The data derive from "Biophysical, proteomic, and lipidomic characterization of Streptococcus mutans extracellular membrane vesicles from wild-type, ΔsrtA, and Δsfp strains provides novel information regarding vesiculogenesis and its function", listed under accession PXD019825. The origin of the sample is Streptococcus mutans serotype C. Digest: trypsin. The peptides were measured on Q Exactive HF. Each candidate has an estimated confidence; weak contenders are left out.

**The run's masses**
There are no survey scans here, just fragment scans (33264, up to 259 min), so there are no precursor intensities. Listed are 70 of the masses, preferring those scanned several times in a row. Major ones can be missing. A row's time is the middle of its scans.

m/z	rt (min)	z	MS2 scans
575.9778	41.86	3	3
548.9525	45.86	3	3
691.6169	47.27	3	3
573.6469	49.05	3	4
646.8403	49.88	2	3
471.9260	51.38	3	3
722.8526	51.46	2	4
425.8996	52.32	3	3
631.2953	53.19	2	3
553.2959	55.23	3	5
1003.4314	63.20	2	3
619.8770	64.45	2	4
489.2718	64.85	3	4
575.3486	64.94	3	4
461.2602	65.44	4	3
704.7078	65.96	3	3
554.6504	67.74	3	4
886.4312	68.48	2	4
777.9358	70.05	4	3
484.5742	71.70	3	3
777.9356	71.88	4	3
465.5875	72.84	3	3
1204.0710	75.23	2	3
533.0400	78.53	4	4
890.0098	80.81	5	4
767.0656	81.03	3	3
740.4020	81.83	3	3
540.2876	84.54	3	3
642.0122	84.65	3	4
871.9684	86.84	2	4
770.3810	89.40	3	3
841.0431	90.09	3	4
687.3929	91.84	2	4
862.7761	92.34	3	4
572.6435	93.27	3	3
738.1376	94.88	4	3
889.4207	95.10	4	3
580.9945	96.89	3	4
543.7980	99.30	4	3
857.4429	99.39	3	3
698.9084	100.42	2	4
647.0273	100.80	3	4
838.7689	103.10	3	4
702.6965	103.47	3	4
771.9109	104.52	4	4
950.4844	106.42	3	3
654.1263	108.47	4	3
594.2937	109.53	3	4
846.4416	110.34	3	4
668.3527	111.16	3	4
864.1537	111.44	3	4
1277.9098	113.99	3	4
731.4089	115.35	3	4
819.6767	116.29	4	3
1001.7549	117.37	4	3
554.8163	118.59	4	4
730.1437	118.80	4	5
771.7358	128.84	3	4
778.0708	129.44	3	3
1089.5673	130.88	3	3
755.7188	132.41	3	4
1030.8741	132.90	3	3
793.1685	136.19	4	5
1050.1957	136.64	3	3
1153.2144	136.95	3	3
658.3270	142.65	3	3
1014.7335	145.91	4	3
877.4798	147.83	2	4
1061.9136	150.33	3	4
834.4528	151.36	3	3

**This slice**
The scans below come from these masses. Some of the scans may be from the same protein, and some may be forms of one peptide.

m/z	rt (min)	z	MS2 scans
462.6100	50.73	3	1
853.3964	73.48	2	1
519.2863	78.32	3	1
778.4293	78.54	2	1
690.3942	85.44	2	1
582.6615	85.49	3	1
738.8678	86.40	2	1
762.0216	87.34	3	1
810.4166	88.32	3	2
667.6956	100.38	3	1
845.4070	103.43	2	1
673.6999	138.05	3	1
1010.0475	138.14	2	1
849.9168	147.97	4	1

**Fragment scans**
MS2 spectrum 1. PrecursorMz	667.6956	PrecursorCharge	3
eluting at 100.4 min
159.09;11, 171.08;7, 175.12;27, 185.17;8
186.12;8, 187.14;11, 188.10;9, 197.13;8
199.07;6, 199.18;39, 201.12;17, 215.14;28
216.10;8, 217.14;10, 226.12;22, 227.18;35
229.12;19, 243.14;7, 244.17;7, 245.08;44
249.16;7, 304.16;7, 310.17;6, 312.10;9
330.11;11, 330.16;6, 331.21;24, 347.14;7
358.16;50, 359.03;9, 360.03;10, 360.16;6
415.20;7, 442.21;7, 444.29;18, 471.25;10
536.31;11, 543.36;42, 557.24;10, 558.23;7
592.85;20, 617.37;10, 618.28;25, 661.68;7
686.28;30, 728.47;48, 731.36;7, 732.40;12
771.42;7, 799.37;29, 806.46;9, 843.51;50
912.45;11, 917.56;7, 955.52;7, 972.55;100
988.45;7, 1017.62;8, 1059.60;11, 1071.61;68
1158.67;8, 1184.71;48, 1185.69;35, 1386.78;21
Peak labels:
y(1) +R	175.12
y(3) +GV	331.21
y(4) +I	444.29
y(5) +V	543.36
y(7) +GK	728.47
y(8) +D	843.51
y(9) +E	972.55
y(10) +V	1071.61
y(10)^2	536.31
y(11) +L	1184.71
y(11)^2	592.85
y(14)^2 +DEI	771.42
b(2) +QS	216.10
b(3) +M	347.14
y(9)-NH3	955.52
b(2)-NH3	199.07
b(3)-NH3	330.11
b(4)-H2O	442.21
b(5)-H2O	557.24
b(5)-NH3	558.23
b(6)-H2O	686.28
b(7)-H2O	799.37
b(8)-H2O	912.45
a(2)	188.10
prec-H2O^3	661.68
int GK	186.12
int IL-CO	199.18
int ID-CO	201.12
int EI-CO	215.14
int IL	227.18
int ID	229.12
int EI	243.14
int DE	245.08
int IDE	358.16
int MID	360.16
int IDEI	471.25
Peptide matches:
1. QSMIDEILVEDGKVIGVR [0.99]
From: tRNA uridine 5-carboxymethylaminomethyl modification enzyme MnmG (mnmG, Q8DRS6)

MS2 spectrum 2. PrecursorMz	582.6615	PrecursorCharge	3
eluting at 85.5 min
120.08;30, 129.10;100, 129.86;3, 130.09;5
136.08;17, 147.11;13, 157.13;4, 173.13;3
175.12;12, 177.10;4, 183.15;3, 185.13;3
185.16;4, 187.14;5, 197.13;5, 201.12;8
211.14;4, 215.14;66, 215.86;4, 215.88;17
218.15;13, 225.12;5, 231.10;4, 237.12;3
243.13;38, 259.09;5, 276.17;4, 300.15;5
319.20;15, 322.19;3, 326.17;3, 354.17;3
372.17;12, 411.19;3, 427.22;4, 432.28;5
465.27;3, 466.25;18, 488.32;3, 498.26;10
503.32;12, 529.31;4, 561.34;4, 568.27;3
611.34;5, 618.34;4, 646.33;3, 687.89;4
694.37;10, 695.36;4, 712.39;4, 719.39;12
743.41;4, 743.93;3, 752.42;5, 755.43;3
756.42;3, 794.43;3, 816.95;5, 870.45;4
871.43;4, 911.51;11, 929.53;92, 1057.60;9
Peak labels:
y(1) +K	147.11
y(2) +A	218.15
y(3) +T	319.20
y(4) +L	432.28
y(5) +A	503.32
y(6) +D	618.34
y(7) +T	719.39
y(9) +PL	929.53
y(9)^2	465.27
y(10)^2 +K	529.31
y(13)^2 +LGF	687.89
y(14)^2 +E	752.42
y(15)^2 +E	816.95
b(2) +IE	243.13
b(3) +E	372.17
y(1)-H2O	129.10
y(1)-NH3	130.09
y(2)-NH3	201.12
y(9)-H2O	911.51
y(14)-H2O^2	743.41
b(2)-H2O	225.12
b(3)-H2O	354.17
a(2)	215.14
int AL-CO	157.13
int PL-CO	183.15
int AL	185.13
int PL	211.14
int EE-CO	231.10
int EE	259.09
int FK	276.17
int ELG	300.15
int PLTD	427.22
int PLTDA	498.26
int PLTDAL	611.34
immonium F	120.08
Peptide matches:
1. IEELGFKPLTDALTAK [0.99]
From: tRNA uridine 5-carboxymethylaminomethyl modification enzyme MnmG (mnmG, Q8DRS6)

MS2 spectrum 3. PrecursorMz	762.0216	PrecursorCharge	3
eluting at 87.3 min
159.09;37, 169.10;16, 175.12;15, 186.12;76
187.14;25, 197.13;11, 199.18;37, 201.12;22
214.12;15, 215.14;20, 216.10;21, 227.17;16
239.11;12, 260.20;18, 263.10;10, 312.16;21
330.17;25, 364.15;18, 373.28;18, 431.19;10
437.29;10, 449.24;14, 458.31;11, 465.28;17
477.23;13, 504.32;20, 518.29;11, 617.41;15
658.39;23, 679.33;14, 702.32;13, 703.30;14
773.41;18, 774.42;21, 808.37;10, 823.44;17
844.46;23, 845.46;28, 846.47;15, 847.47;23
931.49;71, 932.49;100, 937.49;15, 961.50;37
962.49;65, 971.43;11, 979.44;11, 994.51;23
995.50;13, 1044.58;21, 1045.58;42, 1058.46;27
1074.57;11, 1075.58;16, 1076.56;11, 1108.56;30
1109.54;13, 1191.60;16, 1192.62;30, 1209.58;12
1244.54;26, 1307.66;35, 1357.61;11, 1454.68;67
Peak labels:
y(5)	679.33
y(6) +E	808.37
y(7) +Y	971.43
y(8) +S	1058.46
y(9) +W	1244.54
y(10) +L	1357.61
y(11) +P	1454.68
b(2) +NV	214.12
b(10)-NH3	1209.58
a(2)	186.12
int TTNN	431.19
immonium W	159.09
Peptide matches:
1. NVTTNNWPLWSYEHMYTK [0.90]
From: Phosphate-binding protein (IGS65_002585, A0AAX1K3K2)
Probably co-isolated: IITHPNFNGNTLDNDIMLIK (3+), giving b(2) 227.17, y(2) 260.20, y(3) 373.28, b(4) 465.28, y(4) 504.32, y(5) 617.41, y(7) 846.47, b(8) 937.49, y(8) 961.50, b(9) 994.51, b(10) 1108.56

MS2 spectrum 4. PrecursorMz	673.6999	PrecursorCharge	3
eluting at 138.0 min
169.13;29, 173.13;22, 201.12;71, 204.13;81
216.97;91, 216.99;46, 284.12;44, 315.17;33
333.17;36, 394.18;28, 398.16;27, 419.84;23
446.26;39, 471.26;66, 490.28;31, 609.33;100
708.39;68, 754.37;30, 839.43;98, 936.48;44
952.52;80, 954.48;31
Peak labels:
y(2) +GK	204.13
y(3) +E	333.17
y(4) +L	446.26
y(5) +Y	609.33
y(6) +V	708.39
y(7) +M	839.43
y(8) +L	952.52
b(2) +IS	201.12
b(5) +GVN	471.26
b(8) +PAD	754.37
b(10) +IS	954.48
y(3)-H2O	315.17
b(10)-H2O	936.48
a(2)	173.13
int PAD	284.12
int MVY	394.18
int NPAD	398.16
Peptide matches:
1. ISGVNPADISILMVYLEGK [0.99]
From: tRNA uridine 5-carboxymethylaminomethyl modification enzyme MnmG (mnmG, Q8DRS6)

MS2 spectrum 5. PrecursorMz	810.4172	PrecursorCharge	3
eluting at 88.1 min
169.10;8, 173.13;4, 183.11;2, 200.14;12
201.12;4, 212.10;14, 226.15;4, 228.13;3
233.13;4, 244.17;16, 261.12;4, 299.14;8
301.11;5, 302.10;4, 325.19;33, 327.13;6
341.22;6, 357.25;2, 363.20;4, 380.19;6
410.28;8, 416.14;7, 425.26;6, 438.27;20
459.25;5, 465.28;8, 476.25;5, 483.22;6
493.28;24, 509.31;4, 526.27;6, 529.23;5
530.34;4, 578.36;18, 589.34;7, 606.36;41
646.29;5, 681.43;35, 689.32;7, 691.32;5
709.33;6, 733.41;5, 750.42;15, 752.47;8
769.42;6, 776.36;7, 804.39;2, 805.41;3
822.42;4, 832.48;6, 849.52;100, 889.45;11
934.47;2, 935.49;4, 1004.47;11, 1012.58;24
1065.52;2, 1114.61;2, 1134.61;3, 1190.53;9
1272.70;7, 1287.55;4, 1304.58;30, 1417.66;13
Peak labels:
y(2) +PK	244.17
y(3) +L	357.25
y(6) +PNL	681.43
y(6)^2	341.22
y(7) +A	752.47
y(8) +P	849.52
y(8)^2	425.26
y(9) +Y	1012.58
b(2) +AK	200.14
b(3) +Y	363.20
b(4) +Y	526.27
b(5) +Y	689.32
b(6) +S	776.36
b(7) +I	889.45
b(8) +D	1004.47
b(10) +GE	1190.53
b(11) +N	1304.58
b(12) +I	1417.66
b(12)^2	709.33
y(2)-H2O	226.15
b(2)-NH3	183.11
b(11)-NH3	1287.55
int PA	169.10
int SI-CO	173.13
int SI	201.12
int PN	212.10
int NI	228.13
int YP-CO	233.13
int YP	261.12
int YY-CO	299.14
int GEN	301.11
int DGE	302.10
int PNL	325.19
int YY	327.13
int PAPN	380.19
int DGEN	416.14
int PNLL	438.27
int PAPNL	493.28
int PAPNLL	606.36
Peptide matches:
1. AKYYYSIDGENIYPAPNLLPK [0.99]
From: Septum formation initiator family protein (IGS65_007645, A0AAX1K1V6)

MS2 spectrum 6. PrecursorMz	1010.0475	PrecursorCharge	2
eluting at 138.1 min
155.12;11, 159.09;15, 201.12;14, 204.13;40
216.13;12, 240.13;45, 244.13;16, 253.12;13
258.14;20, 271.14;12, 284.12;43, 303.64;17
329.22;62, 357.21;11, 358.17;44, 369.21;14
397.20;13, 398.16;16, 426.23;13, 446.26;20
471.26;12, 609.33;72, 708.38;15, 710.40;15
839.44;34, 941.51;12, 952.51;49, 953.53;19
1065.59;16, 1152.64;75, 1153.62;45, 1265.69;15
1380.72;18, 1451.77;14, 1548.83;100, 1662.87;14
Same neutral mass as scan 4, in a different charge state and at about the same time. Recurring here: scan 4's b(2), b(5), y(2), y(4), y(5), y(6), y(7) and y(8).
Peak labels:
y(2) +GK	204.13
y(4) +LE	446.26
y(5) +Y	609.33
y(6) +V	708.38
y(7) +M	839.44
y(8) +L	952.51
y(9) +I	1065.59
y(10) +S	1152.64
y(12) +DI	1380.72
y(13) +A	1451.77
y(14) +P	1548.83
y(15) +N	1662.87
b(2) +IS	201.12
b(3) +G	258.14
b(4) +V	357.21
b(5) +N	471.26
b(3)-H2O	240.13
a(4)	329.22
int SGV	244.13
int GVN	271.14
int PAD	284.12
int SGVN	358.17
int PADI	397.20
int NPAD	398.16
Peptide matches:
1. ISGVNPADISILMVYLEGK [0.99]
From: tRNA uridine 5-carboxymethylaminomethyl modification enzyme MnmG (mnmG, Q8DRS6)

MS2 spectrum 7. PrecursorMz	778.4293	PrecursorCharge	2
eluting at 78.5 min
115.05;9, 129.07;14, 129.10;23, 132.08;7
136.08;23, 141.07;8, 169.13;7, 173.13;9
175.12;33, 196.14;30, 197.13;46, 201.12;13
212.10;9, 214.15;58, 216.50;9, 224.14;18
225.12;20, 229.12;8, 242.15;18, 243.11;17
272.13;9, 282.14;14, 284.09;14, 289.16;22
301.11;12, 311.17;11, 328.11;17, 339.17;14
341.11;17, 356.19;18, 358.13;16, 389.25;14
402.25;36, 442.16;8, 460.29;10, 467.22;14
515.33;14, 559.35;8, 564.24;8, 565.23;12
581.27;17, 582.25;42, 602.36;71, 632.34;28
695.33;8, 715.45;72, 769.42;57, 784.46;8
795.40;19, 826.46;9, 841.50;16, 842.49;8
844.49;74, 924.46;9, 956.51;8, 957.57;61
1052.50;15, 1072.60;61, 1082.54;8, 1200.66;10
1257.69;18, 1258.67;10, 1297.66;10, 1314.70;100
Peak labels:
y(1) +R	175.12
y(2) +N	289.16
y(3) +I	402.25
y(4) +I	515.33
y(5) +S	602.36
y(6) +I	715.45
y(7) +E	844.49
y(8) +L	957.57
y(9) +D	1072.60
y(10) +Q	1200.66
y(12) +GG	1314.70
b(2) +QL	242.15
b(4) +GG	356.19
y(2)-NH3	272.13
b(2)-H2O	224.14
b(2)-NH3	225.12
b(3)-NH3	282.14
b(4)-NH3	339.17
b(5)-NH3	467.22
b(6)-H2O	581.27
b(6)-NH3	582.25
b(7)-NH3	695.33
a(2)	214.15
prec-H2O^2	769.42
int GG	115.05
int IS-CO	173.13
int IS	201.12
int DL	229.12
int GGQ	243.11
int GQD	301.11
int GGQD	358.13
Peptide matches:
1. QLGGQDLEISIINR [0.99]
From: Phosphate-binding protein (IGS65_002585, A0AAX1K3K2)

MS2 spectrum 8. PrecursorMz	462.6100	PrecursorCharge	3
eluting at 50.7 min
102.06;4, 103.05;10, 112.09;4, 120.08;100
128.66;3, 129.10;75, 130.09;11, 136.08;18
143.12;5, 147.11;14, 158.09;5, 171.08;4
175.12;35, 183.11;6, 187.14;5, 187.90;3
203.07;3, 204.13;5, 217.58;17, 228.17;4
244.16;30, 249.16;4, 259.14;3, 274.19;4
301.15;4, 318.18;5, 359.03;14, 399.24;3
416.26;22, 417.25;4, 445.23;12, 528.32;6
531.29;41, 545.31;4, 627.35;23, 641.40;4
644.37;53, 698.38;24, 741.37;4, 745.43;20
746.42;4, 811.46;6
Peak labels:
y(1) +R	175.12
y(3) +QL	416.26
y(4) +D	531.29
y(5) +L	644.37
y(6) +T	745.43
b(2) +VK	228.17
b(5) +VSN	528.32
b(6) +L	641.40
y(1)-NH3	158.09
y(3)-NH3	399.24
y(5)-NH3	627.35
int VSN	301.15
immonium R-NH3	112.09
Peptide matches:
1. VKVSNLTLDQLR [0.99]
From: Phosphate-binding protein (IGS65_002585, A0AAX1K3K2)

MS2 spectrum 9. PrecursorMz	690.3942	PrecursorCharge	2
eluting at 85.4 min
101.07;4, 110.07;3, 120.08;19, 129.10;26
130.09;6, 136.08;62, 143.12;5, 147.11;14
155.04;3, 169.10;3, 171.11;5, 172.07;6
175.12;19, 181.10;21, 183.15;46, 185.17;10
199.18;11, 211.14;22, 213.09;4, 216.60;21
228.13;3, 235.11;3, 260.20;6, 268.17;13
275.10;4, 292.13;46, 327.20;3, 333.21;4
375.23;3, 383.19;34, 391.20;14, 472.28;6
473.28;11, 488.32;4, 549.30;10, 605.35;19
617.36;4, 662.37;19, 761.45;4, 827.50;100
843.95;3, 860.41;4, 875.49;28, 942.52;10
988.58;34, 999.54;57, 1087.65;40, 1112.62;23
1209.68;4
Peak labels:
y(1) +R	175.12
y(3) +SL	375.23
y(4) +I	488.32
y(5) +E	617.36
y(7) +PI	827.50
y(8) +D	942.52
y(9) +G	999.54
y(10) +L	1112.62
y(11) +P	1209.68
y(11)^2	605.35
b(2) +VA	171.11
b(3) +P	268.17
a(2)	143.12
int PLGD	383.19
Peptide matches:
1. VAPLGDPIEISLR [0.90]
From: Ferrous iron transport protein A (IGS65_005110, A0AAX1JZL0)

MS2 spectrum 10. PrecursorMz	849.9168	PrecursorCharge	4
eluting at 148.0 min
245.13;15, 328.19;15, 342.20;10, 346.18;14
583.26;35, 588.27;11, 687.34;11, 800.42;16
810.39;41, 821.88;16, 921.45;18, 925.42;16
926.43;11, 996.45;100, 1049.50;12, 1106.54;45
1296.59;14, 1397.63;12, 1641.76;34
Peak labels:
y(4)	583.26
y(6) +NI	810.39
y(7) +D	925.42
y(8) +A	996.45
y(11) +SNV	1296.59
y(12) +T	1397.63
y(14) +PF	1641.76
b(3) +IVD	328.19
b(6) +MVE	687.34
b(7) +L	800.42
int PF	245.13
int VEL	342.20
Peptide matches:
1. IVDMVELLNEVDTQGVPFTSNVADNINYMR [0.90]
From: Aspartyl/glutamyl-tRNA(Asn/Gln) amidotransferase subunit C (gatC, Q8DSG4)

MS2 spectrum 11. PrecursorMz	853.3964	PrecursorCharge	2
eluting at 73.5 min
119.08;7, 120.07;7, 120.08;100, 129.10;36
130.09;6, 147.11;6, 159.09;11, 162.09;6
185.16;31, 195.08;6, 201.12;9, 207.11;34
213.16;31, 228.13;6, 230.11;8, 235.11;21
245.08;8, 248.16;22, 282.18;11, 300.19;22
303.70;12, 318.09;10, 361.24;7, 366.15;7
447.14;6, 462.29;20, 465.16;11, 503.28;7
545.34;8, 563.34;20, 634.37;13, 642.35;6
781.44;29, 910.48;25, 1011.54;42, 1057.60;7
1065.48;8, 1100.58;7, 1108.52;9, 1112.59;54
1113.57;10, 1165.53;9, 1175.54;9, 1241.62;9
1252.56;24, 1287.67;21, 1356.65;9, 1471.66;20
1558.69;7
Peak labels:
y(1) +K	147.11
y(2) +T	248.16
y(3) +L	361.24
y(4) +T	462.29
y(5) +T	563.34
y(6) +A	634.37
y(7) +F	781.44
y(8) +E	910.48
y(9) +T	1011.54
y(10) +T	1112.59
y(11) +E	1241.62
y(12) +D	1356.65
y(14) +SD	1558.69
b(2) +FS	235.11
b(4) +DD	465.16
y(1)-H2O	129.10
y(1)-NH3	130.09
a(2)	207.11
int DE	245.08
int SDD	318.09
immonium F	120.08
Peptide matches:
1. FSDDETTEFATTLTK [0.99]
From: Aspartyl/glutamyl-tRNA(Asn/Gln) amidotransferase subunit C (gatC, Q8DSG4)

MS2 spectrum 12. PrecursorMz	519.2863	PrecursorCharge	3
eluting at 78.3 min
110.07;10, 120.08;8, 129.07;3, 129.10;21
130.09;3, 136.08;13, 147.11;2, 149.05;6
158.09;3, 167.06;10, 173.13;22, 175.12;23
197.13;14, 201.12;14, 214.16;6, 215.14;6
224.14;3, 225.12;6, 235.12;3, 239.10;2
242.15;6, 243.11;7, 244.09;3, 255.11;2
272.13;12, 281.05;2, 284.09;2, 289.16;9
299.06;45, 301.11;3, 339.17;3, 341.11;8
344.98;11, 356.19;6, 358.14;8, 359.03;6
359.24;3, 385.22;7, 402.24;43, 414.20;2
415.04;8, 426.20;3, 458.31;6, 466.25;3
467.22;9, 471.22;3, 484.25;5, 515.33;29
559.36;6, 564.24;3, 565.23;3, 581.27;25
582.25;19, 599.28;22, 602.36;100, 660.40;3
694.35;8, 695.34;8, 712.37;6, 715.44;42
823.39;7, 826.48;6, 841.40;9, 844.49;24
Same neutral mass as scan 7, at another charge and at about the same time. The peaks in common include that scan's b(4), y(1), y(2), y(3), y(4), y(5), y(6) and y(7).
Peak labels:
y(1) +R	175.12
y(2) +N	289.16
y(3) +I	402.24
y(4) +I	515.33
y(5) +S	602.36
y(6) +I	715.44
y(7) +E	844.49
b(2) +QL	242.15
b(4) +GG	356.19
b(5) +Q	484.25
b(6) +D	599.28
b(7) +L	712.37
b(8) +E	841.40
y(1)-NH3	158.09
y(2)-NH3	272.13
y(3)-NH3	385.22
y(7)-H2O	826.48
b(2)-H2O	224.14
b(2)-NH3	225.12
b(4)-NH3	339.17
b(5)-NH3	467.22
b(6)-H2O	581.27
b(6)-NH3	582.25
b(7)-H2O	694.35
b(7)-NH3	695.34
b(8)-H2O	823.39
a(2)	214.16
int IS-CO	173.13
int IS	201.12
int GGQ	243.11
int QD	244.09
int GQD	301.11
int GGQD	358.14
Peptide matches:
1. QLGGQDLEISIINR [0.99]
From: Phosphate-binding protein (IGS65_002585, A0AAX1K3K2)

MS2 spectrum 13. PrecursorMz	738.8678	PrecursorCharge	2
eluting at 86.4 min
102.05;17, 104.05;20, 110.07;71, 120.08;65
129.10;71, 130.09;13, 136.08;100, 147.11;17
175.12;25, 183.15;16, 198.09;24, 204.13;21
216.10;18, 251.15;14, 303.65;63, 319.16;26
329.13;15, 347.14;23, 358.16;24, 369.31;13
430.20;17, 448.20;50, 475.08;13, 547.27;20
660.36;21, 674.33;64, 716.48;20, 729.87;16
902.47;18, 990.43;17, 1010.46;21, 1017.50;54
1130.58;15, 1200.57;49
Compared with scan 1, this peptide measures about 524.34 Da lighter. The peaks in common include scan 1's b(2) and b(3). Shifted by that mass: that scan's y(7) to 204.13 (y(2) here), y(8) to 319.16 (y(3) here), y(9) to 448.20 (y(4) here), y(10) to 547.27 (y(5) here), y(11) to 660.36 (y(6) here).
Peak labels:
y(1) +K	147.11
y(2) +G	204.13
y(3) +D	319.16
y(4) +E	448.20
y(5) +V	547.27
y(6) +L	660.36
y(8) +EI	902.47
y(9) +D	1017.50
y(10) +I	1130.58
b(2) +QS	216.10
b(3) +M	347.14
y(1)-H2O	129.10
y(1)-NH3	130.09
y(4)-H2O	430.20
b(2)-H2O	198.09
b(3)-H2O	329.13
prec-H2O^2	729.87
int IDE	358.16
immonium E	102.05
immonium M	104.05
Peptide matches:
1. QSMIDEILVEDGK [0.99]
From: tRNA uridine 5-carboxymethylaminomethyl modification enzyme MnmG (mnmG, Q8DRS6)

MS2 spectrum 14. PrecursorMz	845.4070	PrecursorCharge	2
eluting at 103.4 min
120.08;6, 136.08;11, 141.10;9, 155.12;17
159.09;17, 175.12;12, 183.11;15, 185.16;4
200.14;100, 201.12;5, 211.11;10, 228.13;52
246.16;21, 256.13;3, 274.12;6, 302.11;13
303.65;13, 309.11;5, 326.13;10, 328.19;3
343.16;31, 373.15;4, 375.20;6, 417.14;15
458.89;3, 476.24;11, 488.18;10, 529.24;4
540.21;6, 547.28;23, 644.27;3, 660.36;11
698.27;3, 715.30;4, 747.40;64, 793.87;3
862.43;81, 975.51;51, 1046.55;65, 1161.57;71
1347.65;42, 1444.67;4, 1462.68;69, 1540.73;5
Peak labels:
y(1) +R	175.12
y(2) +A	246.16
y(3) +E	375.20
y(4) +T	476.24
y(5) +A	547.28
y(6) +I	660.36
y(7) +S	747.40
y(8) +D	862.43
y(9) +I	975.51
y(10) +A	1046.55
y(11) +D	1161.57
y(12) +W	1347.65
y(13) +D	1462.68
b(2) +NI	228.13
b(3) +D	343.16
b(4) +W	529.24
b(5) +D	644.27
b(6) +A	715.30
b(2)-NH3	211.11
b(3)-NH3	326.13
b(6)-NH3	698.27
a(2)	200.14
int SI-H2O	183.11
int SI	201.12
int DW-CO	274.12
int DW	302.11
int WDA	373.15
int DWD	417.14
int DWDA	488.18
immonium W	159.09
Peptide matches:
1. NIDWDAIDSIATEAR [0.99]
From: tRNA uridine 5-carboxymethylaminomethyl modification enzyme MnmG (mnmG, Q8DRS6)

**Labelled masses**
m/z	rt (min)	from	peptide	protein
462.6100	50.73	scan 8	VKVSNLTLDQLR	Phosphate-binding protein (A0AAX1K3K2)
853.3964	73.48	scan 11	FSDDETTEFATTLTK	gatC
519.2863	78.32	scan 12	QLGGQDLEISIINR	Phosphate-binding protein (A0AAX1K3K2)
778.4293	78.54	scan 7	QLGGQDLEISIINR	Phosphate-binding protein (A0AAX1K3K2)
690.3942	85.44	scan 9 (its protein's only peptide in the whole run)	VAPLGDPIEISLR	Ferrous iron transport protein A (A0AAX1JZL0) (rests on one peptide)
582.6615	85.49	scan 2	IEELGFKPLTDALTAK	mnmG
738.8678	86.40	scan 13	QSMIDEILVEDGK	mnmG
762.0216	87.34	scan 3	NVTTNNWPLWSYEHMYTK	Phosphate-binding protein (A0AAX1K3K2)
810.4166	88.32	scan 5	AKYYYSIDGENIYPAPNLLPK	Septum formation initiator family protein (A0AAX1K1V6)
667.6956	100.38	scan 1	QSMIDEILVEDGKVIGVR	mnmG
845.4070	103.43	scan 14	NIDWDAIDSIATEAR	mnmG
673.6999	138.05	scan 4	ISGVNPADISILMVYLEGK	mnmG
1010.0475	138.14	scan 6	ISGVNPADISILMVYLEGK	mnmG
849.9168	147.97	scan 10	IVDMVELLNEVDTQGVPFTSNVADNINYMR	gatC

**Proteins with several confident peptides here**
- Scans 1, 2, 4, 6, 13 and 14: 5 peptides of tRNA uridine 5-carboxymethylaminomethyl modification enzyme MnmG (mnmG, Q8DRS6). These scans cover residues 124-141, 498-513, 576-590 and 607-625 of its 631 residues.
- Scans 3, 7, 8 and 12: 3 peptides of Phosphate-binding protein (IGS65_002585, A0AAX1K3K2). These scans cover residues 117-128, 140-153 and 222-239 of its 287 residues.
- Scans 10 and 11: 2 peptides of Aspartyl/glutamyl-tRNA(Asn/Gln) amidotransferase subunit C (gatC, Q8DSG4). These scans cover residues 19-63 of its 100 residues.